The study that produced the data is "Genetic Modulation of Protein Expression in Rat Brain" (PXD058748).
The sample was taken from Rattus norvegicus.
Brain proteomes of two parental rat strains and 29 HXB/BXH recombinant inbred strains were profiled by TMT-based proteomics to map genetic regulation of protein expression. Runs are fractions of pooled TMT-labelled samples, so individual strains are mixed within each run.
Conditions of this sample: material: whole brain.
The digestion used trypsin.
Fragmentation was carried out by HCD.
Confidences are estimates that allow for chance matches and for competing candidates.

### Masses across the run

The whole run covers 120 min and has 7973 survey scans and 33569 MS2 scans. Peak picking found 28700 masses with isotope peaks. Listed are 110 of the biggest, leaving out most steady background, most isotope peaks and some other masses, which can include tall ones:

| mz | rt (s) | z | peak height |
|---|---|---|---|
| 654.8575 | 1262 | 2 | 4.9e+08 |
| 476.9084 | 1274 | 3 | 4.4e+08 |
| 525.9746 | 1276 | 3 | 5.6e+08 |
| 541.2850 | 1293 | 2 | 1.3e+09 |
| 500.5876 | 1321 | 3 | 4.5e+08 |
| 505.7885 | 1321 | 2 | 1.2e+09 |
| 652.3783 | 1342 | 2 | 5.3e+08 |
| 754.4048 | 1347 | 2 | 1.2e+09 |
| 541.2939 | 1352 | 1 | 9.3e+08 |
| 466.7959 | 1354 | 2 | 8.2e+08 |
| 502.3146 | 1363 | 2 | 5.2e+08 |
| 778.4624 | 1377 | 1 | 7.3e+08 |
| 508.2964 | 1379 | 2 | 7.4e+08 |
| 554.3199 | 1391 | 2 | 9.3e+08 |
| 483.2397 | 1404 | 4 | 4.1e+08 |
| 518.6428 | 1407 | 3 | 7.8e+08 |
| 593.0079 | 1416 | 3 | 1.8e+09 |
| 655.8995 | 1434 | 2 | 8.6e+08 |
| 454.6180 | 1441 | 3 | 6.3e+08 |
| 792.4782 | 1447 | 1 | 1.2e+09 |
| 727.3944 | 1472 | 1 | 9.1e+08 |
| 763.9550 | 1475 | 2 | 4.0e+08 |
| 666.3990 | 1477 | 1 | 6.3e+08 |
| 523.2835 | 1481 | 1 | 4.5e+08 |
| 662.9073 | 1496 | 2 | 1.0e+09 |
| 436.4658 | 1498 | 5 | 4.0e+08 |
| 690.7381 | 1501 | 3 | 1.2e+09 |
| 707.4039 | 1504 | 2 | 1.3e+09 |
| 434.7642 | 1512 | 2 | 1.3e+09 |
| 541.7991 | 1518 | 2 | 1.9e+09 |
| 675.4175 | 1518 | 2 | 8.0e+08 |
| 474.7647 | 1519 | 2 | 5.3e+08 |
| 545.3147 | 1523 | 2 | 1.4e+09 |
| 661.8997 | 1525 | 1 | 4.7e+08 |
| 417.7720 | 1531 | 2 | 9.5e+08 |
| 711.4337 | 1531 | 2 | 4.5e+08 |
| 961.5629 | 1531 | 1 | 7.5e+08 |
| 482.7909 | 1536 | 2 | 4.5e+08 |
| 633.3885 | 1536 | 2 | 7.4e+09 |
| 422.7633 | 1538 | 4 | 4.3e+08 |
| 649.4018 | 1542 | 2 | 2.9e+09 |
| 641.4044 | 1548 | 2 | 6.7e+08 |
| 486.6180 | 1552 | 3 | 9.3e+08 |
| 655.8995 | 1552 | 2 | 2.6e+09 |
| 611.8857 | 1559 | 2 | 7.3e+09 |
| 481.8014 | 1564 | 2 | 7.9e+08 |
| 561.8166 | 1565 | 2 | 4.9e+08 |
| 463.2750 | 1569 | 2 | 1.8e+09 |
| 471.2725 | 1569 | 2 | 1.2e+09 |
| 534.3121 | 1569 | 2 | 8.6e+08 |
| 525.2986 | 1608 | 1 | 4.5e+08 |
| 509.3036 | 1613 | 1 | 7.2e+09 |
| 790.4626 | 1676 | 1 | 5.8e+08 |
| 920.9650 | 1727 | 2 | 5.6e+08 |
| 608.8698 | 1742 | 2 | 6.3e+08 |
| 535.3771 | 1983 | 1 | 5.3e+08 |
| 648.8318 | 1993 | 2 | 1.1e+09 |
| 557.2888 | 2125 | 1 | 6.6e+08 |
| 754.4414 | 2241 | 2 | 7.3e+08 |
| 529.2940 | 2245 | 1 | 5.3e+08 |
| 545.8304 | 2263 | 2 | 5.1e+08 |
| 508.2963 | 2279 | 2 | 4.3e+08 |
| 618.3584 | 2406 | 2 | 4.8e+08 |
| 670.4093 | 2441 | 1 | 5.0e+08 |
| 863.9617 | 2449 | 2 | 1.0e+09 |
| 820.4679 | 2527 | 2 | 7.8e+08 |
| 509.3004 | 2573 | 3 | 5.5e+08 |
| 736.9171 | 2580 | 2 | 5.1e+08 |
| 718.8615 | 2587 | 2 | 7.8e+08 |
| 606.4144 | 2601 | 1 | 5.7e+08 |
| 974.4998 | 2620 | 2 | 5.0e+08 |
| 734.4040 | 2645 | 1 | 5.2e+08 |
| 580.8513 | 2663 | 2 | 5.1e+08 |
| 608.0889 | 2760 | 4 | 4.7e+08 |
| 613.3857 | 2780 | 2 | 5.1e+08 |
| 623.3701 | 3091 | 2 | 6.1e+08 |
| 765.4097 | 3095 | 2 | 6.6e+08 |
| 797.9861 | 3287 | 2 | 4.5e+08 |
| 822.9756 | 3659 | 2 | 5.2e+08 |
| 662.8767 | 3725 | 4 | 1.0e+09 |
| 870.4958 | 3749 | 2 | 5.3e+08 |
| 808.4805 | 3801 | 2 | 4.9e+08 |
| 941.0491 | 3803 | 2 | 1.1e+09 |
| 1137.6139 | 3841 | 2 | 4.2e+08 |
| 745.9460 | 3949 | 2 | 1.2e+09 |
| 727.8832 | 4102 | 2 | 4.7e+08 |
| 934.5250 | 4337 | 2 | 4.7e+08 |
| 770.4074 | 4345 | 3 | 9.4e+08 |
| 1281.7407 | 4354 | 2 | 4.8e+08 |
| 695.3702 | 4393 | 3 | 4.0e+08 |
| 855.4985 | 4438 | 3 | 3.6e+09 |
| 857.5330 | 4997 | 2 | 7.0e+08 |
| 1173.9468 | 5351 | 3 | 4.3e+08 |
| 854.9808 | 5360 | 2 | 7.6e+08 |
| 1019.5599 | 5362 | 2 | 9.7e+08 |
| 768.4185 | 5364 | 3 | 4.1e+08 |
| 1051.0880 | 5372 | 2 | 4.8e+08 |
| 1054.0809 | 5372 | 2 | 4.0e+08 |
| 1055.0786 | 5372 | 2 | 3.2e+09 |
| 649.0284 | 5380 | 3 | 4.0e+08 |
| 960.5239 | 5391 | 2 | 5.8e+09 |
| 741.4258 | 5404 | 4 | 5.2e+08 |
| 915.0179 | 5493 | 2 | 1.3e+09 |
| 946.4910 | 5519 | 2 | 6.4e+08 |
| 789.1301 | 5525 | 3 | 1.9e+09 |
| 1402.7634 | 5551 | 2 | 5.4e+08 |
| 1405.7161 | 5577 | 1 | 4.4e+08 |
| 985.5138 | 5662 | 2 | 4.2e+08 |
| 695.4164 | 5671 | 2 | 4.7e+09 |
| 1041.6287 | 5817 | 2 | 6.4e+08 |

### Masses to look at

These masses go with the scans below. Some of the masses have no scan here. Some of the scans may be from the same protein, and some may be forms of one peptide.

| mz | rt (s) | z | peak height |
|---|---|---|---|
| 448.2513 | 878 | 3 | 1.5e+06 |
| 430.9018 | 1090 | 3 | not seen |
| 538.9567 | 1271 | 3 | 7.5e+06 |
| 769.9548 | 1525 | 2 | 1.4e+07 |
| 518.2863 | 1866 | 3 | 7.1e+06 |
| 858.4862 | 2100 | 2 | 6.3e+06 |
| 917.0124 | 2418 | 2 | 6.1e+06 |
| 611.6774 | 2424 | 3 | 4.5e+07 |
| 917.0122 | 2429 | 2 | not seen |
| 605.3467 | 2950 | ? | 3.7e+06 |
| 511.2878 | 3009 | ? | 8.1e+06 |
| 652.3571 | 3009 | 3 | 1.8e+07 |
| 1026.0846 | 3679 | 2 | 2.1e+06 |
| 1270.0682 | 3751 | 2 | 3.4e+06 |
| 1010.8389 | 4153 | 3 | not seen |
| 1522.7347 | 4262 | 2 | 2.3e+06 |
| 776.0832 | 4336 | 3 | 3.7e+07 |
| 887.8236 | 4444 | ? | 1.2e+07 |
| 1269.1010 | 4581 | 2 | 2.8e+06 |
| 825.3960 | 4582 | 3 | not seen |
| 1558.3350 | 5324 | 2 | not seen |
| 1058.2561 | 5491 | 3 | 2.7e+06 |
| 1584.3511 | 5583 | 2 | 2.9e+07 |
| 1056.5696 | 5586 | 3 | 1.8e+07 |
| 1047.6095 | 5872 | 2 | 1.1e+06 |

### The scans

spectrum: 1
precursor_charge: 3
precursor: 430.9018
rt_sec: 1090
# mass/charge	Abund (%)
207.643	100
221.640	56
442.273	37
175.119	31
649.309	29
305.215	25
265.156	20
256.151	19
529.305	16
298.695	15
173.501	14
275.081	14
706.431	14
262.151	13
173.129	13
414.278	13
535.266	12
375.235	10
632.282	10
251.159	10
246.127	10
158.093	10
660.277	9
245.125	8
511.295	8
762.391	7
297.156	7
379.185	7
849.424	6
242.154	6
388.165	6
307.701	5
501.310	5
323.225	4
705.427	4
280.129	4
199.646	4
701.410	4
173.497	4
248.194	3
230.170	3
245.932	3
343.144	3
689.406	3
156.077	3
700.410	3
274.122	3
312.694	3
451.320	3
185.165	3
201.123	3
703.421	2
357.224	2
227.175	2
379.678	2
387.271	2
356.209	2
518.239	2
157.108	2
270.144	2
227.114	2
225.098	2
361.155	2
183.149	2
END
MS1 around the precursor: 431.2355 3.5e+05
Top candidate: (tmtpro)-HSLNC(cam)LSR - very strong, 99%
Protein: Glutathione S-transferase LANCL1 (Lancl1, Q9QX69)
Matched peaks: y1-H2O+ at 157.108, y1-NH3+ at 158.093, int(SL-CO) at 173.129, y1+ at 175.119, int(SL) at 201.123, b1++ at 221.640, y2-NH3+ at 245.125, int(C(cam)L-CO) at 246.127, b2-H2O++ at 256.151, y2+ at 262.151, b2++ at 265.156, int(C(cam)L) at 274.122, int(NC(cam)) at 275.081, tag ion at 305.215, b3-H2O++ at 312.694, int(C(cam)LS-H2O) at 343.144, y3-H2O+ at 357.224, int(C(cam)LS) at 361.155, y3+ at 375.235, int(LNC(cam)) at 388.165, a1+ at 414.278, b1+ at 442.273, a2+ at 501.310, b2-H2O+ at 511.295, y4-NH3+ at 518.239, b2+ at 529.305, y4+ at 535.266, y5-NH3+ at 632.282, y5+ at 649.309, y6+ at 762.391, y7+ at 849.424

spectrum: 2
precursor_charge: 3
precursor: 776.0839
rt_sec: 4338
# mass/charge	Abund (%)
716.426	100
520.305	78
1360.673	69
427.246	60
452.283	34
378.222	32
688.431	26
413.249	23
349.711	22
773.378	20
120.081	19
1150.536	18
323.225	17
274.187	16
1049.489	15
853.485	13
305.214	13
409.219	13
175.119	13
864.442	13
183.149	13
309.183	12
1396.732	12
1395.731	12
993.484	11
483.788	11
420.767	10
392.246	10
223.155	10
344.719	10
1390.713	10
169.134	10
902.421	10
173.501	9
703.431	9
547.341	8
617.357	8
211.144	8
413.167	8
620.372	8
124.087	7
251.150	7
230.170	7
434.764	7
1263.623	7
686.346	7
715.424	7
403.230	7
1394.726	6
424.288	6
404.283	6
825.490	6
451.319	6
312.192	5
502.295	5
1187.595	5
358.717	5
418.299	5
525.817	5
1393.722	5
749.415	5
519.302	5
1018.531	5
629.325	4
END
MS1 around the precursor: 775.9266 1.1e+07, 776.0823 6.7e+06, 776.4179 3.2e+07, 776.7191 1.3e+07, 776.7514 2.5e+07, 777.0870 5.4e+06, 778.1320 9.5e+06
Top candidate: (tmtpro)-SQPVHLPLTFESGPEEVR - very strong, 99%
Protein: Epidermal growth factor receptor kinase substrate 8-like protein 2 (Eps8l2_predicted, A6HXU8)
Matched peaks: F immonium at 120.081, y1+ at 175.119, int(LP-CO) at 183.149, int(LP) at 211.144, int(HL-CO) at 223.155, int(HL) at 251.150, y2+ at 274.187, tag ion at 305.214, int(PLT) at 312.192, b1+ at 392.246, y3+ at 403.230, int(GPEE) at 413.167, b5++ at 427.246, b6++ at 483.788, b2-H2O+ at 502.295, b2+ at 520.305, b3+ at 617.357, y5+ at 629.325, y6+ at 686.346, a4+ at 688.431, b4+ at 716.426, y7+ at 773.378, a5+ at 825.490, b5+ at 853.485, y8+ at 902.421, y9+ at 1049.489, y10+ at 1150.536, y11+ at 1263.623, y12+ at 1360.673

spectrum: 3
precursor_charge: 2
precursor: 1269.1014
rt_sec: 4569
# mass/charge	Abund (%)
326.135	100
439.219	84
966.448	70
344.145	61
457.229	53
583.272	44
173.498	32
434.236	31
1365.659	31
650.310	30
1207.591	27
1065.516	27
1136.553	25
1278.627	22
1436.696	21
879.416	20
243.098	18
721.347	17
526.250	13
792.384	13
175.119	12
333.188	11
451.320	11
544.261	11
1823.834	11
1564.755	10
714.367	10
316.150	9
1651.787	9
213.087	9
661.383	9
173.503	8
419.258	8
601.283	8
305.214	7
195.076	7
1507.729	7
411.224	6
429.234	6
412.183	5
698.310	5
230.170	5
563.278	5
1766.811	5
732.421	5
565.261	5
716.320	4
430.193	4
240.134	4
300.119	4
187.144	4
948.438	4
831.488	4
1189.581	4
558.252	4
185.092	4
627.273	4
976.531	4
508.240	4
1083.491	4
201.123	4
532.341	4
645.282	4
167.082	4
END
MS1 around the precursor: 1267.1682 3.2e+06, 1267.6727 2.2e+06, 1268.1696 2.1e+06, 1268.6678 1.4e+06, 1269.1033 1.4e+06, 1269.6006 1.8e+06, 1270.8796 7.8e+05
Top candidate: (ac)-AETLSGLGDSGAASAAAVSSAASETGTR - very strong, 99%
Protein: Scaffold attachment factor B (Safb, A6KQX0)
Matched peaks: y1+ at 175.119, int(LS) at 201.123, b2+ at 243.098, a3+ at 316.150, b3-H2O+ at 326.135, y3+ at 333.188, b3+ at 344.145, a4+ at 429.234, y4+ at 434.236, b4-H2O+ at 439.219, b4+ at 457.229, b5-H2O+ at 526.250, b5+ at 544.261, y5+ at 563.278, b6-H2O+ at 583.272, b6+ at 601.283, y6+ at 650.310, b7+ at 714.367, y7+ at 721.347, y8+ at 792.384, y9+ at 879.416, y10-H2O+ at 948.438, y10+ at 966.448, y11+ at 1065.516, b12-H2O+ at 1083.491, y12+ at 1136.553, y13-H2O+ at 1189.581, y13+ at 1207.591, y14+ at 1278.627, y15+ at 1365.659, y16+ at 1436.696, y17+ at 1507.729, y18+ at 1564.755, y19+ at 1651.787, y20+ at 1766.811, y21+ at 1823.834

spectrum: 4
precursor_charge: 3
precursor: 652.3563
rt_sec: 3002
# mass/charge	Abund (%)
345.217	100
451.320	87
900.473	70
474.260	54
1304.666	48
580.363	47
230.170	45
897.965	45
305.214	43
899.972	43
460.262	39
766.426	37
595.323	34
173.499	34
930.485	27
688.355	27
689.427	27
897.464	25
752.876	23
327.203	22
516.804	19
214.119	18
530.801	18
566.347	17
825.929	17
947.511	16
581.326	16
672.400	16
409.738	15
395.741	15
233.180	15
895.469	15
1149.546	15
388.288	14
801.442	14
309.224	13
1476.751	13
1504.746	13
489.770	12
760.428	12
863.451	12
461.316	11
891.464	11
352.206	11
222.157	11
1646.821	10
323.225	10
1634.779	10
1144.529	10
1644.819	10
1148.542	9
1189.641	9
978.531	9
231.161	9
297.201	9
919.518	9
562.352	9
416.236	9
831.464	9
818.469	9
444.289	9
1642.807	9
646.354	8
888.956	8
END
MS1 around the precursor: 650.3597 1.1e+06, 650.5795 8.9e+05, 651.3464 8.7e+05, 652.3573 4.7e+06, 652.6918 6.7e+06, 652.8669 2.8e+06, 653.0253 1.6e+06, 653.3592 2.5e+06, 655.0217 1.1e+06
Top candidate: (tmtpro)-RLDEELEDAEK(tmtpro) - very strong, 99%
Protein: 26S proteasome non-ATPase regulatory subunit 6 (Psmd6, Q6PCT9)
Matched peaks: b1++ at 231.161, tag ion at 305.214, b3++ at 345.217, b4++ at 409.738, y1+ at 451.320, b1+ at 461.316, b5++ at 474.260, b6++ at 530.801, y2-H2O+ at 562.352, y2+ at 580.363, b7++ at 595.323, precursor-H2O+++ at 646.354, b3-NH3+ at 672.400, b9++ at 688.355, b3+ at 689.427, b10++ at 752.876, y4+ at 766.426, b4-NH3+ at 801.442, b4+ at 818.469, y5+ at 895.469, a5+ at 919.518, b5-NH3+ at 930.485, b5+ at 947.511, b7+ at 1189.641, b8+ at 1304.666, y10-H2O+ at 1476.751, b10+ at 1504.746

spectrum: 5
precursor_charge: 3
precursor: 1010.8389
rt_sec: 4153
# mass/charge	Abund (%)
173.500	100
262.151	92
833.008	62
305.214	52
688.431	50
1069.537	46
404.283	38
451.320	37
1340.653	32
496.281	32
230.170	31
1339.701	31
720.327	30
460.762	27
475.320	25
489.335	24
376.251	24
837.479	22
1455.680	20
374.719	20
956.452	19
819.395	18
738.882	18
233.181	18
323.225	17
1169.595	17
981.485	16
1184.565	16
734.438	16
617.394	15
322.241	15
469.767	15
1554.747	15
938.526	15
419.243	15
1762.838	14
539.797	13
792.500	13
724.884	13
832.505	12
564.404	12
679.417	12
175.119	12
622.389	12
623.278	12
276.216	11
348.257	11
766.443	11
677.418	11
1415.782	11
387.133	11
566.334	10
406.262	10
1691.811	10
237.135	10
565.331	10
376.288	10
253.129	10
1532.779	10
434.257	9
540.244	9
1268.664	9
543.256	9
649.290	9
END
Top candidate: (tmtpro)-VAFSGATAC(cam)VAHVDGVDLHVANTGDSR - very strong, 99%
Protein: [Pyruvate dehydrogenase [acetyl-transferring]]-phosphatase 1, mitochondrial (Pdp1, O88483)
Matched peaks: y1+ at 175.119, int(HV) at 237.135, y2+ at 262.151, tag ion at 305.214, a1+ at 376.288, b1+ at 404.283, b2+ at 475.320, b3+ at 622.389, y6+ at 649.290, y7+ at 720.327, b12++ at 738.882, b5+ at 766.443, y8+ at 819.395, b6+ at 837.479, b7+ at 938.526, y9+ at 956.452, b17++ at 981.485, y10+ at 1069.537, b9+ at 1169.595, y11+ at 1184.565, b10+ at 1268.664, b11+ at 1339.701, y13+ at 1340.653, y14+ at 1455.680, y15+ at 1554.747, y16+ at 1691.811, y17+ at 1762.838

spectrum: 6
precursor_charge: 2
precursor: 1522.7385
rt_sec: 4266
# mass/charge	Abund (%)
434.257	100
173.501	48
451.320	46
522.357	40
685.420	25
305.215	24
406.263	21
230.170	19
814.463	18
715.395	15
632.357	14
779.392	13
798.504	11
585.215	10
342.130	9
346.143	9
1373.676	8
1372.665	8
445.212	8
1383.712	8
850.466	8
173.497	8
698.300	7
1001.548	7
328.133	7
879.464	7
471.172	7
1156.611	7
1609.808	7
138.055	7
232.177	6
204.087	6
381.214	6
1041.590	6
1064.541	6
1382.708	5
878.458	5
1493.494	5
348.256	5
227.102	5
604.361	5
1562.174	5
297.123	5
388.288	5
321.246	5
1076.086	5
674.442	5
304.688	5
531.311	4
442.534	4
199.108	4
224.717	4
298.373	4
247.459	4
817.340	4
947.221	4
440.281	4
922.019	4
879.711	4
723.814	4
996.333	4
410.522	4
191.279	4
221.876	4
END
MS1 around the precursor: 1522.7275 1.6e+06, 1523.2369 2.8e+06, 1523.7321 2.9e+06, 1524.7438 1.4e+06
Top candidate: (tmtpro)-EPTM(ox)VWQEDPEPEDENLYAK(tmtpro) - very strong, 99%
Protein: NADH dehydrogenase [ubiquinone] 1 beta subcomplex subunit 11, mitochondrial (Ndufb11, A6JZT7)
Matched peaks: int(PT) at 199.108, int(PE) at 227.102, tag ion at 305.215, int(PTM(ox)-H2O) at 328.133, int(EDP) at 342.130, int(PTM(ox)) at 346.143, a1+ at 406.263, b1+ at 434.257, int(PTM(ox)V) at 445.212, y1+ at 451.320, int(EDPE) at 471.172, y2+ at 522.357, b2+ at 531.311, int(PEDEN) at 585.215, a3+ at 604.361, b3+ at 632.357, y3+ at 685.420, int(PEDENL) at 698.300, b4-CH4SO+ at 715.395, b4+ at 779.392, y4+ at 798.504, b5-CH4SO+ at 814.463, a5+ at 850.466, b5+ at 878.458, y6+ at 1041.590, b6+ at 1064.541, y7+ at 1156.611, b9-CH4SO+ at 1372.665, b9-CH4SO+ M+1 at 1373.676, y9+ at 1382.708, y9+ M+1 at 1383.712

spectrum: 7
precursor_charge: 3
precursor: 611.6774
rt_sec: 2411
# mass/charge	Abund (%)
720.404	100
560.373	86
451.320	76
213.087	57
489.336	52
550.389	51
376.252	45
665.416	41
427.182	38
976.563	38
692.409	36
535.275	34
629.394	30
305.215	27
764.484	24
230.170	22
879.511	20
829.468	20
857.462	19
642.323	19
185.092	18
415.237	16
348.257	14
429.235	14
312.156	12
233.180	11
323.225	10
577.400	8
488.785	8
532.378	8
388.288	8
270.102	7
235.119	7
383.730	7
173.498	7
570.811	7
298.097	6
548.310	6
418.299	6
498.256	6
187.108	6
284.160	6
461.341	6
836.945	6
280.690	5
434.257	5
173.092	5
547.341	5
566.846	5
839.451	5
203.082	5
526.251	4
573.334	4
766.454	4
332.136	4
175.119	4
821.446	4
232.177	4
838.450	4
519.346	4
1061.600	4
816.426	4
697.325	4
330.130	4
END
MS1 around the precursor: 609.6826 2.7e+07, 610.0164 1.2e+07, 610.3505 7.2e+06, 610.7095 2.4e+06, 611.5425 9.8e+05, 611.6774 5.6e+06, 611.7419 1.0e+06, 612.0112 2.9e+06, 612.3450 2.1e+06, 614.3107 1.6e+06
Top candidate: (tmtpro)-ALAC(cam)HPDVDVK(tmtpro) - very strong, 99%
Protein: Armadillo repeat-containing protein 10 (Armc10, B1WBW4)
Matched peaks: int(PD-CO) at 185.092, int(PD) at 213.087, int(HP) at 235.119, int(C(cam)H-CO) at 270.102, int(C(cam)H) at 298.097, tag ion at 305.215, int(PDV) at 312.156, int(DVD) at 330.130, a1+ at 348.257, b1+ at 376.252, int(PDVD) at 427.182, b5++ at 429.235, y1+ at 451.320, a2+ at 461.341, y6++ at 488.785, b2+ at 489.336, int(PDVDV) at 526.251, a3+ at 532.378, b7++ at 535.275, y7-H2O++ at 548.310, y2+ at 550.389, b3+ at 560.373, b9++ at 642.323, y3+ at 665.416, a4+ at 692.409, b4+ at 720.404, y4+ at 764.484, a5+ at 829.468, b5-H2O+ at 839.451, b5+ at 857.462, y5+ at 879.511, y6+ at 976.563

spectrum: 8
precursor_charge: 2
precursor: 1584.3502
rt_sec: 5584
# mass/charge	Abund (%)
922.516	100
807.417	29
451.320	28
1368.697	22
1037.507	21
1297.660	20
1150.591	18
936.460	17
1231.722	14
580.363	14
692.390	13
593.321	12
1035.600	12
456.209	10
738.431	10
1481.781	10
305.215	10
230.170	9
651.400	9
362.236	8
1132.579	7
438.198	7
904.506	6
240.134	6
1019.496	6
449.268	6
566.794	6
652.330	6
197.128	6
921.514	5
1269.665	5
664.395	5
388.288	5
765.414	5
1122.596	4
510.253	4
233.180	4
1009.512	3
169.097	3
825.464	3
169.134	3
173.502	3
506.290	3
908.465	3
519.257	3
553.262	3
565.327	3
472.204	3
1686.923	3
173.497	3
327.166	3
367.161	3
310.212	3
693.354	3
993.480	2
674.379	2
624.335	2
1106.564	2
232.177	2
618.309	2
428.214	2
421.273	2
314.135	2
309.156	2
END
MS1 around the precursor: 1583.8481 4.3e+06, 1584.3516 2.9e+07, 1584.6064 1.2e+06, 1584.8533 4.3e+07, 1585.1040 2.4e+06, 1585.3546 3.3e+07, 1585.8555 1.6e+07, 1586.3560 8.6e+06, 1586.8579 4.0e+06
Top candidate: (tmtpro)-GSGSVDETLFALPAASEPVIPSSAEK(tmtpro) - very strong, 99%
Protein: Reticulon-4 (Rtn4, Q9JK11)
Matched peaks: int(PA) at 169.097, int(PV-CO) at 169.134, int(PV) at 197.128, int(PAA) at 240.134, tag ion at 305.215, int(PVI) at 310.212, int(SEP) at 314.135, int(PAAS) at 327.166, b1+ at 362.236, a2+ at 421.273, b2+ at 449.268, y1+ at 451.320, int(PAASE) at 456.209, int(PSSAE) at 472.204, b3+ at 506.290, int(PAASEP) at 553.262, a4+ at 565.327, y2+ at 580.363, b4+ at 593.321, y3+ at 651.400, a5+ at 664.395, b5-H2O+ at 674.379, b5+ at 692.390, y4+ at 738.431, b6+ at 807.417, y5+ at 825.464, y6-H2O+ at 904.506, a7+ at 908.465, y6+ at 922.516, b7+ at 936.460, a8+ at 1009.512, b8-H2O+ at 1019.496, y7+ at 1035.600, b8+ at 1037.507, a9+ at 1122.596, b9-H2O+ at 1132.579, b9+ at 1150.591, y9+ at 1231.722, a10+ at 1269.665, b10+ at 1297.660, b11+ at 1368.697, b12+ at 1481.781, y14+ at 1686.923

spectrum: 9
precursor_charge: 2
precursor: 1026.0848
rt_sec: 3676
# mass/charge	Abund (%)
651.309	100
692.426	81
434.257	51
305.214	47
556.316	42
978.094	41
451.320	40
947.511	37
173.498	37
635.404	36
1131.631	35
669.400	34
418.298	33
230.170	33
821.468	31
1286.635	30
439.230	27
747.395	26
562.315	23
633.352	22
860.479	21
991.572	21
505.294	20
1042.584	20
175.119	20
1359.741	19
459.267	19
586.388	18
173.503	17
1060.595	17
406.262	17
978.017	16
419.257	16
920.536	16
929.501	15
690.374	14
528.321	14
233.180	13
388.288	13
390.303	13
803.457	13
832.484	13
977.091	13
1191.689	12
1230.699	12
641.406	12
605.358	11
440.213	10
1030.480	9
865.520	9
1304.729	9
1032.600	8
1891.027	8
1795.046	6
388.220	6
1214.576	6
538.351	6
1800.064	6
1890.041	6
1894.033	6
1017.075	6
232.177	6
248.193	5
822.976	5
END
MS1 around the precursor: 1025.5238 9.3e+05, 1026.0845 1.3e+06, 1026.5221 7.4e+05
Top candidate: (tmtpro)-EAGAGGLSIAVEGPSK(tmtpro) - very strong, 99%
Protein: Filamin B (Flnb, A0A0G2JXT8)
Matched peaks: tag ion at 305.214, a1+ at 406.262, b1+ at 434.257, y1+ at 451.320, b2+ at 505.294, y2+ at 538.351, b3+ at 562.315, a4+ at 605.358, b4+ at 633.352, y3+ at 635.404, b5+ at 690.374, y4+ at 692.426, b6+ at 747.395, y5-H2O+ at 803.457, y5+ at 821.468, a7+ at 832.484, b7+ at 860.479, y6+ at 920.536, b8-H2O+ at 929.501, b8+ at 947.511, y7+ at 991.572, precursor-H2O++ at 1017.075, a9+ at 1032.600, b9-H2O+ at 1042.584, b9+ at 1060.595, b10+ at 1131.631, y9+ at 1191.689, b11+ at 1230.699, b12+ at 1359.741

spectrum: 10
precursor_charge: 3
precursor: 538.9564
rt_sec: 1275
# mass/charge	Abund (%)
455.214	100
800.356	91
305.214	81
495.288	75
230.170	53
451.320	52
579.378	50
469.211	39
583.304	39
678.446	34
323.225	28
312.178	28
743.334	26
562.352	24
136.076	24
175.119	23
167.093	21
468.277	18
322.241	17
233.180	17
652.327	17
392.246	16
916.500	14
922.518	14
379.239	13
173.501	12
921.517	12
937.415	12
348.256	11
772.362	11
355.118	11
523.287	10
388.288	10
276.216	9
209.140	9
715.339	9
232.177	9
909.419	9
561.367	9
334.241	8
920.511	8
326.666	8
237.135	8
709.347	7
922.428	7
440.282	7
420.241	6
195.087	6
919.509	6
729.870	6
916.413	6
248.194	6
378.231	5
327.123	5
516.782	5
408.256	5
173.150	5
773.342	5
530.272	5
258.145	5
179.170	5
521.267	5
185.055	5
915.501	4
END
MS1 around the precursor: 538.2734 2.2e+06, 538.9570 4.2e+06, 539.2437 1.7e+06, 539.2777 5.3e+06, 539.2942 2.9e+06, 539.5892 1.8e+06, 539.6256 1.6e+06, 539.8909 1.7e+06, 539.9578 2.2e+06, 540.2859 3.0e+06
Top candidate: (tmtpro)-YDC(cam)GHVQK(tmtpro) - very strong, 99%
Protein: Small ribosomal subunit protein uS12m (Mrps12, A0ABK0M531)
Matched peaks: Y immonium at 136.076, tag ion at 305.214, int(C(cam)GH) at 355.118, y4++ at 408.256, a1+ at 440.282, y1+ at 451.320, b1+ at 468.277, b5++ at 469.211, y6++ at 516.782, y2-H2O+ at 561.367, y2-NH3+ at 562.352, y2+ at 579.378, b2+ at 583.304, y3+ at 678.446, a3+ at 715.339, b3+ at 743.334, a4+ at 772.362, b4+ at 800.356, a5+ at 909.419, b5+ at 937.415

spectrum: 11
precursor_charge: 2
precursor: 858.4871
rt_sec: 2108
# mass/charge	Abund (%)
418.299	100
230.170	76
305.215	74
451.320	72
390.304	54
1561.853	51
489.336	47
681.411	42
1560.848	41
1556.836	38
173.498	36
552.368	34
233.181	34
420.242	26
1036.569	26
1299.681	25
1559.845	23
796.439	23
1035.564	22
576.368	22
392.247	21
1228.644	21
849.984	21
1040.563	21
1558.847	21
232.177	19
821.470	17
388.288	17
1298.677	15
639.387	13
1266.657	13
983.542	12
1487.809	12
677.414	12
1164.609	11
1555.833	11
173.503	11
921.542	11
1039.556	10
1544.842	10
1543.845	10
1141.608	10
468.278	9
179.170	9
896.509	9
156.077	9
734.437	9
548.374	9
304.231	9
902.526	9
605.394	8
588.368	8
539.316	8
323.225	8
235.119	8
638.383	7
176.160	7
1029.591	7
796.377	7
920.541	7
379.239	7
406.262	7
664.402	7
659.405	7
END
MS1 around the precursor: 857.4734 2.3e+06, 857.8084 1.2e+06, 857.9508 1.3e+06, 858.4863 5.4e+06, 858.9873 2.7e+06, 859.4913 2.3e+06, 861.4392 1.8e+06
Top candidate: (tmtpro)-LASTGSVDETK(tmtpro) - very strong, 99%
Protein: BTB/POZ domain-containing protein 8 (Btbd8, D4A0X3)
Matched peaks: tag ion at 305.215, a1+ at 390.304, b1+ at 418.299, y1+ at 451.320, b2+ at 489.336, a3+ at 548.374, y2+ at 552.368, b3+ at 576.368, b4-H2O+ at 659.405, b4+ at 677.414, y3+ at 681.411, b5+ at 734.437, y4+ at 796.439, b6+ at 821.470, b7-H2O+ at 902.526, b7+ at 920.541, b8+ at 1035.564, b8+ M+1 at 1036.569, y7+ at 1039.556, b9+ at 1164.609, y10+ at 1298.677

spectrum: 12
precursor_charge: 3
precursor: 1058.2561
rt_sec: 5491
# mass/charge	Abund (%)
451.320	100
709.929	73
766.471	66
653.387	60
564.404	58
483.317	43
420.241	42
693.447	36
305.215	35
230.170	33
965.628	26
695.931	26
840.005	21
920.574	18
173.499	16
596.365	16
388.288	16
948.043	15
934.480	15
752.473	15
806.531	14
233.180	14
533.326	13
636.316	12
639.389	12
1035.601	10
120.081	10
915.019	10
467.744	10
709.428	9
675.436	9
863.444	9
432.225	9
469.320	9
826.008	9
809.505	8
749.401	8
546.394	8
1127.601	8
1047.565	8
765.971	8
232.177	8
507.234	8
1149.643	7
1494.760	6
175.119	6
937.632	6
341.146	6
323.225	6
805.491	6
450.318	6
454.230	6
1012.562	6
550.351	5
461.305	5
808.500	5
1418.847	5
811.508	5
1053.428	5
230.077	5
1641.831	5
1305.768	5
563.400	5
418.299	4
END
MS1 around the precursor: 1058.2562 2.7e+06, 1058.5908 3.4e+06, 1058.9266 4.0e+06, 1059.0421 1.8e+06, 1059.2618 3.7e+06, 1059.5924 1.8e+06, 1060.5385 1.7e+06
Top candidate: (tmtpro)-DLK(tmtpro)PENLLFTDENDNLEIK(tmtpro) - very strong, 99%
Protein: Ribosomal protein S6 kinase (Rps6ka5, D3ZY17)
Matched peaks: F immonium at 120.081, int(ND) at 230.077, tag ion at 305.215, int(PEN) at 341.146, b1+ at 420.241, y1+ at 451.320, int(PENL) at 454.230, b3++ at 483.317, b2+ at 533.326, y2-H2O+ at 546.394, y2+ at 564.404, b5++ at 596.365, b6++ at 653.387, y3-H2O+ at 675.436, y3+ at 693.447, b7++ at 709.929, b8++ at 766.471, y4+ at 806.531, b9++ at 840.005, y5+ at 920.574, a3+ at 937.632, b11++ at 948.043, b3+ at 965.628, b12++ at 1012.562, y6+ at 1035.601, y7+ at 1149.643, b6+ at 1305.768, b7+ at 1418.847, y10+ at 1494.760, y11+ at 1641.831

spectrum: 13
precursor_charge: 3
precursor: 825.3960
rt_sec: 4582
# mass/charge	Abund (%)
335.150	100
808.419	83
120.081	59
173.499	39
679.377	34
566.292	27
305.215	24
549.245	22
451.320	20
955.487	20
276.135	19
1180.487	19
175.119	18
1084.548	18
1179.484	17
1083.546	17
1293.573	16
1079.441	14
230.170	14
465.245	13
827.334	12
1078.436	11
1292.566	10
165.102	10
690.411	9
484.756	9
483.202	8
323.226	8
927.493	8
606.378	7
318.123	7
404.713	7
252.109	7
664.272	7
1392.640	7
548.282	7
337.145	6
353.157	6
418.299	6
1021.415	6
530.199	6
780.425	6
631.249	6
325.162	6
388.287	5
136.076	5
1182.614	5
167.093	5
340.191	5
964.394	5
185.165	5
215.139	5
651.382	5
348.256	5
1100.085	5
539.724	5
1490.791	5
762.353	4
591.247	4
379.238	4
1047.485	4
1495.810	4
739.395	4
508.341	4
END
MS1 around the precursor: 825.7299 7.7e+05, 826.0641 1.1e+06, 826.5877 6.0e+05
Top candidate: (tmtpro)-C(cam)TLEFQVITGGHYDVDC(cam)R - very strong, 99%
Protein: Transmembrane emp24 domain-containing protein 7 (Tmed7, D3ZTX0)
Matched peaks: F immonium at 120.081, Y immonium at 136.076, y1+ at 175.119, int(TL) at 215.139, int(GGH) at 252.109, int(FQ) at 276.135, tag ion at 305.215, y2-NH3+ at 318.123, y2+ at 335.150, int(TGGH) at 353.157, b1+ at 465.245, y9++ at 539.724, b2-H2O+ at 548.282, y4+ at 549.245, b2+ at 566.292, a3+ at 651.382, y5+ at 664.272, b3+ at 679.377, a4+ at 780.425, b4+ at 808.419, y6+ at 827.334, a5+ at 927.493, b5+ at 955.487, y7+ at 964.394, y8+ at 1021.415, y9+ at 1078.436, y9+ M+1 at 1079.441, b6+ at 1083.546, b6+ M+1 at 1084.548, y10+ at 1179.484, y10+ M+1 at 1180.487, b7+ at 1182.614, y11+ at 1292.566

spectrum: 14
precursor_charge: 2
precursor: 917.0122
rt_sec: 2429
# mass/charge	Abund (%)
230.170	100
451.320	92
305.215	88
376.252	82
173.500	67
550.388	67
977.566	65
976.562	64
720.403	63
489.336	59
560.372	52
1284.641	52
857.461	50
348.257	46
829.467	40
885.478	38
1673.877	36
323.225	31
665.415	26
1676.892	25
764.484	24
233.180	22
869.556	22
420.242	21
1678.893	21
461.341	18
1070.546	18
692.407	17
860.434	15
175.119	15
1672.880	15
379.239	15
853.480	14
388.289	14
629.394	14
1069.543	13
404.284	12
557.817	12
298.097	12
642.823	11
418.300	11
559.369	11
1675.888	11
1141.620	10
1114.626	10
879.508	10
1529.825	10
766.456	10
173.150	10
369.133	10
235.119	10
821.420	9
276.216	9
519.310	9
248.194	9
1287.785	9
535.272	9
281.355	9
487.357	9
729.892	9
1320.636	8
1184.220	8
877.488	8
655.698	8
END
Same neutral mass as scan 7, in a different charge state and at about the same time. The peaks in common include that scan's b5+, b7++, y1+, y2+, y3+, y4+, y5+ and y6+.
Top candidate: (tmtpro)-ALAC(cam)HPDVDVK(tmtpro) - very strong, 99%
Protein: Armadillo repeat-containing protein 10 (Armc10, B1WBW4)
Matched peaks: tag ion at 305.215, a1+ at 348.257, int(AC(cam)H) at 369.133, b1+ at 376.252, y1+ at 451.320, a2+ at 461.341, b2+ at 489.336, b7++ at 535.272, y2+ at 550.388, b3+ at 560.372, y3+ at 665.415, a4+ at 692.407, b4+ at 720.403, y4+ at 764.484, a5+ at 829.467, b5+ at 857.461, y5+ at 879.508, y6+ at 976.562, y6+ M+1 at 977.566, b7+ at 1069.543

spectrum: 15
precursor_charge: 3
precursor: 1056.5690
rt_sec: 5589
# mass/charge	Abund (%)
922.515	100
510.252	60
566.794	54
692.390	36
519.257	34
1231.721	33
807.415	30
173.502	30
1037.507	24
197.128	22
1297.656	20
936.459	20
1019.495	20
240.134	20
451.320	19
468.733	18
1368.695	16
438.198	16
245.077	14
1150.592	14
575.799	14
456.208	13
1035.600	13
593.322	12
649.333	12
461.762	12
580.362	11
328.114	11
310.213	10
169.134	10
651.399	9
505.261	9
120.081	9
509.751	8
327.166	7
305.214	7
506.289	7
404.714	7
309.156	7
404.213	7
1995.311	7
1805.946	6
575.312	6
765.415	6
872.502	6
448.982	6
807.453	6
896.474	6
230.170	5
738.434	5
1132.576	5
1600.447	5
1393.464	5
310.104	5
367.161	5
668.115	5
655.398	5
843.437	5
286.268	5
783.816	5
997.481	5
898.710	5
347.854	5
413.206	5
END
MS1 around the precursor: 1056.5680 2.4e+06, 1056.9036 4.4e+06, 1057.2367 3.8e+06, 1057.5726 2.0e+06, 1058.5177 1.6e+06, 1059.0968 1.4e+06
Same neutral mass as scan 8, at another charge and at about the same time. The peaks in common include that scan's b11+, y1+, y2+, y3+, y4+, y6+, y7+ and y9+.
Top candidate: (tmtpro)-GSGSVDETLFALPAASEPVIPSSAEK(tmtpro) - very strong, 99%
Protein: Reticulon-4 (Rtn4, Q9JK11)
Matched peaks: F immonium at 120.081, int(PV-CO) at 169.134, int(PV) at 197.128, int(PAA) at 240.134, int(DE) at 245.077, tag ion at 305.214, int(PVI) at 310.213, int(PAAS) at 327.166, int(SEPV) at 413.206, y1+ at 451.320, int(PAASE) at 456.208, y6++ at 461.762, b3+ at 506.289, b4-H2O+ at 575.312, y2+ at 580.362, b4+ at 593.322, y3+ at 651.399, b5+ at 692.390, y4+ at 738.434, b6+ at 807.415, y5-H2O+ at 807.453, y6+ at 922.515, b7+ at 936.459, b8-H2O+ at 1019.495, y7+ at 1035.600, b8+ at 1037.507, b9-H2O+ at 1132.576, b9+ at 1150.592, y9+ at 1231.721, b10+ at 1297.656, b11+ at 1368.695

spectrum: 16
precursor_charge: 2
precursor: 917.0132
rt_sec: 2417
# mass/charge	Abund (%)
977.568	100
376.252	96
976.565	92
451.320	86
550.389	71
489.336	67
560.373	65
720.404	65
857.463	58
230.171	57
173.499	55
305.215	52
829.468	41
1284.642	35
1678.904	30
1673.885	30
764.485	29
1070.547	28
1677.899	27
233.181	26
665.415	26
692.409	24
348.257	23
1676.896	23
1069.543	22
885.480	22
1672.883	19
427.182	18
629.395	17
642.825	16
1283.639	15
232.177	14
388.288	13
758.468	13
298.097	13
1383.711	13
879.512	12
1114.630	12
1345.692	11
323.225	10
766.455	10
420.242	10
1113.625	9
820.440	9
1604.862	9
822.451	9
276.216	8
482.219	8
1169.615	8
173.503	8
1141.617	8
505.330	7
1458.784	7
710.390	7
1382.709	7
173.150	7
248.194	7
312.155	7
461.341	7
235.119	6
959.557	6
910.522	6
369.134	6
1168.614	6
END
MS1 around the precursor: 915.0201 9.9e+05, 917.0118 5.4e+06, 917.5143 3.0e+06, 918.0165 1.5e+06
Same neutral mass as scan 7, at another charge and at about the same time. Recurring here: scan 7's b4+, b5+, y1+, y2+, y3+, y4+, y5+ and y6+.
Top candidate: (tmtpro)-ALAC(cam)HPDVDVK(tmtpro) - very strong, 99%
Protein: Armadillo repeat-containing protein 10 (Armc10, B1WBW4)
Matched peaks: int(HP) at 235.119, int(C(cam)H) at 298.097, tag ion at 305.215, int(PDV) at 312.155, a1+ at 348.257, int(AC(cam)H) at 369.134, b1+ at 376.252, int(PDVD) at 427.182, y1+ at 451.320, a2+ at 461.341, int(LAC(cam)H) at 482.219, b2+ at 489.336, y2+ at 550.389, b3+ at 560.373, y3+ at 665.415, a4+ at 692.409, b4+ at 720.404, y4+ at 764.485, a5+ at 829.468, b5+ at 857.463, y5+ at 879.512, y6+ at 976.565, y6+ M+1 at 977.568, b7+ at 1069.543, b7+ M+1 at 1070.547, y7+ at 1113.625, y7+ M+1 at 1114.630, b8+ at 1168.614, b8+ M+1 at 1169.615, b9+ at 1283.639, b10+ at 1382.709

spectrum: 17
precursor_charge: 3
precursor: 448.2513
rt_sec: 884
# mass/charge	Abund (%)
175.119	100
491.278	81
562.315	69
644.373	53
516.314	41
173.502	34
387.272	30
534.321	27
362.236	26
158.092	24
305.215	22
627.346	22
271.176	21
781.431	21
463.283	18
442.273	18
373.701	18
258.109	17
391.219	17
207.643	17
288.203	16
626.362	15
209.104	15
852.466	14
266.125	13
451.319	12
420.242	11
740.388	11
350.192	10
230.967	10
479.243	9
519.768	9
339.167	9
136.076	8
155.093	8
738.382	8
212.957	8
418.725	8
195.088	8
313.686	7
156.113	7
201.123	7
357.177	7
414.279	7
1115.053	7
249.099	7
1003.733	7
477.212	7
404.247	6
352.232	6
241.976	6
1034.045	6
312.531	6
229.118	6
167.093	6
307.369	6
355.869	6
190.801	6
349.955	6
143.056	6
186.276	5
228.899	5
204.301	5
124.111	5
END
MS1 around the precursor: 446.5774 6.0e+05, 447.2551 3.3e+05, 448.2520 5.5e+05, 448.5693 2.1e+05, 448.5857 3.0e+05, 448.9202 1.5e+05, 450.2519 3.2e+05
Top candidate: (tmtpro)-GEAHQEVLR - very strong, 99%
Protein: Palmitoyltransferase ZDHHC2 (Zdhhc2, Q9JKR5)
Matched peaks: y1-NH3+ at 158.092, y1+ at 175.119, int(EV-CO) at 201.123, int(AH) at 209.104, int(EV) at 229.118, int(QE) at 258.109, int(HQ) at 266.125, y2-NH3+ at 271.176, y2+ at 288.203, tag ion at 305.215, y5-H2O++ at 313.686, int(QEV-H2O) at 339.167, b4++ at 350.192, int(QEV) at 357.177, b1+ at 362.236, y3+ at 387.272, y6++ at 391.219, a2+ at 463.283, b2+ at 491.278, y4+ at 516.314, a3+ at 534.321, b3+ at 562.315, y5-H2O+ at 626.362, y5-NH3+ at 627.346, y5+ at 644.373, y6+ at 781.431, y7+ at 852.466

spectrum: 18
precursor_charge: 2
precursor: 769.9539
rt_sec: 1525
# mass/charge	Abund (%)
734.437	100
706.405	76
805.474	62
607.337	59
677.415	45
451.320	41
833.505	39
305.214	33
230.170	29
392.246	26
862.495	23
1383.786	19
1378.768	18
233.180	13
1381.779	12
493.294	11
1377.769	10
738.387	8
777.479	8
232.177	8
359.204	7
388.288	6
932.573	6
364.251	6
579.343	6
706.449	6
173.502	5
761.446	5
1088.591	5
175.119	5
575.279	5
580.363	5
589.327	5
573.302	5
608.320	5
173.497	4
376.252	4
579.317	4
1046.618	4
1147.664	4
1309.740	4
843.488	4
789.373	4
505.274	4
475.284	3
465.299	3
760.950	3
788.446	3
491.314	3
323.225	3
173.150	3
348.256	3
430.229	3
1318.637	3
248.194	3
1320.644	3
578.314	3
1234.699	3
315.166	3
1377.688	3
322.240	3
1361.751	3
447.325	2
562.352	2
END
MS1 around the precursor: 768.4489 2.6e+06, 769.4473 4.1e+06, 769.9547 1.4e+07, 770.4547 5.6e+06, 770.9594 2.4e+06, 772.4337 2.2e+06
Top candidate: (tmtpro)-STNVVGPEK(tmtpro) - very strong, 99%
Protein: RCG45278, isoform CRA_a (Jcad, A6K9F8)
Matched peaks: tag ion at 305.214, int(TNV) at 315.166, a1+ at 364.251, b1+ at 392.246, y1+ at 451.320, a2+ at 465.299, b2-H2O+ at 475.284, b2+ at 493.294, y2-H2O+ at 562.352, a3+ at 579.343, y2+ at 580.363, b3-H2O+ at 589.327, b3+ at 607.337, y3+ at 677.415, b4+ at 706.405, y4+ at 734.437, precursor-H2O++ at 760.950, precursor-NH3++ at 761.446, a5+ at 777.479, b5-NH3+ at 788.446, b5+ at 805.474, y5+ at 833.505, b6+ at 862.495, y6+ at 932.573, y7+ at 1046.618, b8+ at 1088.591, y8+ at 1147.664

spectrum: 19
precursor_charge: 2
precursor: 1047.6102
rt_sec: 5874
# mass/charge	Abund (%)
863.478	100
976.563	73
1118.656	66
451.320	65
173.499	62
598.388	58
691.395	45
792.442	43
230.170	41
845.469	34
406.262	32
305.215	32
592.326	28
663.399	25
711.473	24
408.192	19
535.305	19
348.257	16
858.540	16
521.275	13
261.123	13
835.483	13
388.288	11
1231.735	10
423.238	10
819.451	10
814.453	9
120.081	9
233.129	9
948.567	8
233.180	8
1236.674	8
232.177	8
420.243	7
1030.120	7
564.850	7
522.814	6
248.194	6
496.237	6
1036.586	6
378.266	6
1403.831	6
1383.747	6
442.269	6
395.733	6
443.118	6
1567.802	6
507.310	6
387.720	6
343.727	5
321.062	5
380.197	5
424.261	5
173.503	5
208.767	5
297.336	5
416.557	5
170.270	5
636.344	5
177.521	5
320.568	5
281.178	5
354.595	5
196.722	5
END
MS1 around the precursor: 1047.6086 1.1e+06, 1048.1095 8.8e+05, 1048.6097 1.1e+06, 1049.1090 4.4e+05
Top candidate: (tmtpro)-TEGVTALPYFLFK(tmtpro) - very strong, 99%
Protein: Ubiquitin-like modifier-activating enzyme ATG7 (Atg7, Q641Y5)
Matched peaks: F immonium at 120.081, int(PY-CO) at 233.129, int(PY) at 261.123, tag ion at 305.215, a1+ at 378.266, b1+ at 406.262, int(PYF) at 408.192, y1+ at 451.320, a2+ at 507.310, int(LPYF) at 521.275, b2+ at 535.305, b3+ at 592.326, y2+ at 598.388, a4+ at 663.399, b4+ at 691.395, y3+ at 711.473, b5+ at 792.442, a6+ at 835.483, b6-H2O+ at 845.469, y4+ at 858.540, b6+ at 863.478, a7+ at 948.567, b7+ at 976.563, y6+ at 1118.656, y7+ at 1231.735, b9+ at 1236.674, b10+ at 1383.747, y9+ at 1403.831

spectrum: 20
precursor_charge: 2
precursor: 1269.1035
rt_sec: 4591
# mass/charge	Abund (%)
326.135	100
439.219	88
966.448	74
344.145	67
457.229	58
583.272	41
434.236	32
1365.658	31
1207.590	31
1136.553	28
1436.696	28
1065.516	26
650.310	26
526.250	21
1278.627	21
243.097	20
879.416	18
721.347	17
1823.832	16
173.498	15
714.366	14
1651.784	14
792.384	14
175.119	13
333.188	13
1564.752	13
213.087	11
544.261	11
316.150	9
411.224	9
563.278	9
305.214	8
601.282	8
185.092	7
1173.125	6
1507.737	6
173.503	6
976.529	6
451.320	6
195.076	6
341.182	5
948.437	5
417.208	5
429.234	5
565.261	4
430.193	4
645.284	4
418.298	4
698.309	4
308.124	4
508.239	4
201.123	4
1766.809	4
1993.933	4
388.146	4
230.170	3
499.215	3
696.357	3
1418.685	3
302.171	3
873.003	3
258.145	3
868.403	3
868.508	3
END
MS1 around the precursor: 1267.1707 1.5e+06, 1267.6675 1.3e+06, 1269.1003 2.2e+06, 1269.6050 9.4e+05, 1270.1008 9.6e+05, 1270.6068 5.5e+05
Same precursor as scan 3 and at about the same time. Shared peaks include that scan's y14+, y15+, y16+, y17+, y18+, y19+, y20+ and y21+.
Top candidate: (ac)-AETLSGLGDSGAASAAAVSSAASETGTR - very strong, 99%
Protein: Scaffold attachment factor B (Safb, A6KQX0)
Matched peaks: y1+ at 175.119, int(LS) at 201.123, b2+ at 243.097, int(LSG) at 258.145, int(TLS) at 302.171, a3+ at 316.150, b3-H2O+ at 326.135, y3+ at 333.188, b3+ at 344.145, y4-NH3+ at 417.208, a4+ at 429.234, y4+ at 434.236, b4-H2O+ at 439.219, b4+ at 457.229, b5-H2O+ at 526.250, b5+ at 544.261, y5+ at 563.278, b6-H2O+ at 583.272, b6+ at 601.282, y6+ at 650.310, b7-H2O+ at 696.357, b7+ at 714.366, y7+ at 721.347, y8+ at 792.384, b9-H2O+ at 868.403, y9+ at 879.416, y10-H2O+ at 948.437, y10+ at 966.448, y11+ at 1065.516, y12+ at 1136.553, y13+ at 1207.590, y14+ at 1278.627, y15+ at 1365.658, y16-H2O+ at 1418.685, y16+ at 1436.696, y17+ at 1507.737, y18+ at 1564.752, y19+ at 1651.784, y20+ at 1766.809, y21+ at 1823.832, y23+ at 1993.933

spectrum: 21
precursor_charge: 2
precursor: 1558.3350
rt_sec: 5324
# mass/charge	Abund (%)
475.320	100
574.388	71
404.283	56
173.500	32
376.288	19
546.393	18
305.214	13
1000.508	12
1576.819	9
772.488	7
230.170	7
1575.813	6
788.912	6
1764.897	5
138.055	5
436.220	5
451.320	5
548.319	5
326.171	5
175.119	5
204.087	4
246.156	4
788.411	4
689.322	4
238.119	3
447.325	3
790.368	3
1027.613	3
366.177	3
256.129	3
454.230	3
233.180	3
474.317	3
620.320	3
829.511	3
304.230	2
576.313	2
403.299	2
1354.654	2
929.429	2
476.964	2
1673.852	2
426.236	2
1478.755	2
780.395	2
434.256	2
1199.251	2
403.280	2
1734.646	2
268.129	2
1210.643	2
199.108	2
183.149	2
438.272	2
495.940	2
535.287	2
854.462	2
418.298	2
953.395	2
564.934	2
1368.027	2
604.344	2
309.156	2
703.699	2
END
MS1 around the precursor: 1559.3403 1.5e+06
Top candidate: (tmtpro)-VAVPTGPTPLDSTPPGGGPLPLTGQEEAR - very strong, 99%
Protein: Ubiquitin carboxyl-terminal hydrolase 19 (Usp19, Q6J1Y9)
Matched peaks: y1+ at 175.119, int(PT) at 199.108, int(PTG-H2O) at 238.119, y2+ at 246.156, int(PTG) at 256.129, tag ion at 305.214, int(PPGG) at 309.156, int(PLD) at 326.171, int(PPGGG) at 366.177, a1+ at 376.288, b1+ at 404.283, a2+ at 447.325, int(PTGPT) at 454.230, b2+ at 475.320, a3+ at 546.393, b3+ at 574.388, y6+ at 689.322, b5+ at 772.488, y16++ at 788.411, y16++ M+1 at 788.912, y7+ at 790.368, b6+ at 829.511, y9+ at 1000.508, b8+ at 1027.613, y11+ at 1210.643, y15+ at 1478.755, y16+ at 1575.813, y16+ M+1 at 1576.819

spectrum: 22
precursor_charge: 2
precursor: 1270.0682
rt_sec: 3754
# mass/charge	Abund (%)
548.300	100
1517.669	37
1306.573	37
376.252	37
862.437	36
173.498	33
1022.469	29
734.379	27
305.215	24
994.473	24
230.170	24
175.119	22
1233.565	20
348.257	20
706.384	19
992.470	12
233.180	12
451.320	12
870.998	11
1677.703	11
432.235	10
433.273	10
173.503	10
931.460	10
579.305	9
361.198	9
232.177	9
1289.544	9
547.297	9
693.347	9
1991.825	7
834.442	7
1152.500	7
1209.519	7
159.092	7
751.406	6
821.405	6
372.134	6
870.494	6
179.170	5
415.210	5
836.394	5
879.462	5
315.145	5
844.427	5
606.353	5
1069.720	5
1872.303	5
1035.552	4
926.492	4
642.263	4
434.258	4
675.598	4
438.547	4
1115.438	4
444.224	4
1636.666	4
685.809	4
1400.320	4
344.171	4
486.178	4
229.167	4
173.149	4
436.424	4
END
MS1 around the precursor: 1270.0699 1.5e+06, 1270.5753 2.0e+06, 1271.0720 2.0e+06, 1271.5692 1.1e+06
Top candidate: (tmtpro)-AGDWQC(cam)PNPGC(cam)GNQNFAWR - very strong, 99%
Protein: EWS RNA-binding protein 1 (Ewsr1, A0A140UHY3)
Matched peaks: W immonium at 159.092, y1+ at 175.119, tag ion at 305.215, int(WQ) at 315.145, y2-NH3+ at 344.171, a1+ at 348.257, y2+ at 361.198, int(C(cam)PN) at 372.134, b1+ at 376.252, y3-NH3+ at 415.210, y3+ at 432.235, b2+ at 433.273, int(PGC(cam)GN) at 486.178, b3+ at 548.300, y4+ at 579.305, y5+ at 693.347, a4+ at 706.384, b4+ at 734.379, y6+ at 821.405, a5+ at 834.442, b5-H2O+ at 844.427, b5+ at 862.437, y8+ at 992.470, a6+ at 994.473, b6+ at 1022.469, y9+ at 1152.500, y10+ at 1209.519, b8+ at 1233.565, y11-NH3+ at 1289.544, y11+ at 1306.573, y13+ at 1517.669, y14+ at 1677.703, y16+ at 1991.825

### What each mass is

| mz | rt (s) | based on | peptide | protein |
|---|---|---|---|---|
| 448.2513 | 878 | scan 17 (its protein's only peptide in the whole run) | (tmtpro)-GEAHQEVLR | Zdhhc2 (rests on one peptide) |
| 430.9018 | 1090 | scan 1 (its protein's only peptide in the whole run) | (tmtpro)-HSLNC(cam)LSR | Lancl1 (rests on one peptide) |
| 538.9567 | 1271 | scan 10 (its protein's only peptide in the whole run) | (tmtpro)-YDC(cam)GHVQK(tmtpro) | Mrps12 (rests on one peptide) |
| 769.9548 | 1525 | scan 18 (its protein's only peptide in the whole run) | (tmtpro)-STNVVGPEK(tmtpro) | Jcad (rests on one peptide) |
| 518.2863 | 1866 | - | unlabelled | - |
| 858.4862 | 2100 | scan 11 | (tmtpro)-LASTGSVDETK(tmtpro) | Btbd8 |
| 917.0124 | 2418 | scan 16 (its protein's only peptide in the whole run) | (tmtpro)-ALAC(cam)HPDVDVK(tmtpro) | Armc10 (rests on one peptide) |
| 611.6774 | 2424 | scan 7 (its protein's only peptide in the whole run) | (tmtpro)-ALAC(cam)HPDVDVK(tmtpro) | Armc10 (rests on one peptide) |
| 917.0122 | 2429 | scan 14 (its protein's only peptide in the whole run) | (tmtpro)-ALAC(cam)HPDVDVK(tmtpro) | Armc10 (rests on one peptide) |
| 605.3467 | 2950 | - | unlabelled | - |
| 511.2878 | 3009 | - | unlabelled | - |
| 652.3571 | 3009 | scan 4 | (tmtpro)-RLDEELEDAEK(tmtpro) | Psmd6 |
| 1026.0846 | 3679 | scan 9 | (tmtpro)-EAGAGGLSIAVEGPSK(tmtpro) | Flnb |
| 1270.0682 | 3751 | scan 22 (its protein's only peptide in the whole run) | (tmtpro)-AGDWQC(cam)PNPGC(cam)GNQNFAWR | Ewsr1 (rests on one peptide) |
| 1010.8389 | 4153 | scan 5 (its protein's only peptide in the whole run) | (tmtpro)-VAFSGATAC(cam)VAHVDGVDLHVANTGDSR | Pdp1 (rests on one peptide) |
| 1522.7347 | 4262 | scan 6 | (tmtpro)-EPTM(ox)VWQEDPEPEDENLYAK(tmtpro) | Ndufb11 |
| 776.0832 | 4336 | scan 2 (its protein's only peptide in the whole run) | (tmtpro)-SQPVHLPLTFESGPEEVR | Epidermal growth factor receptor kinase substrate 8-like protein 2 (A6HXU8) (rests on one peptide) |
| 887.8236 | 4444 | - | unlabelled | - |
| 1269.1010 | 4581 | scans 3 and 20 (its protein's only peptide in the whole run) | (ac)-AETLSGLGDSGAASAAAVSSAASETGTR | Safb (rests on one peptide) |
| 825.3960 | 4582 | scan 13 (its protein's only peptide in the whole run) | (tmtpro)-C(cam)TLEFQVITGGHYDVDC(cam)R | Tmed7 (rests on one peptide) |
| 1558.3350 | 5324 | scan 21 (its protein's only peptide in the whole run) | (tmtpro)-VAVPTGPTPLDSTPPGGGPLPLTGQEEAR | Usp19 (rests on one peptide) |
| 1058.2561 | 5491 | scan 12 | (tmtpro)-DLK(tmtpro)PENLLFTDENDNLEIK(tmtpro) | Rps6ka5 |
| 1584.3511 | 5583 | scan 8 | (tmtpro)-GSGSVDETLFALPAASEPVIPSSAEK(tmtpro) | Rtn4 |
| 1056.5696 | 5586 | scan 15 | (tmtpro)-GSGSVDETLFALPAASEPVIPSSAEK(tmtpro) | Rtn4 |
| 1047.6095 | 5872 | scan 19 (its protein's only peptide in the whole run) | (tmtpro)-TEGVTALPYFLFK(tmtpro) | Atg7 (rests on one peptide) |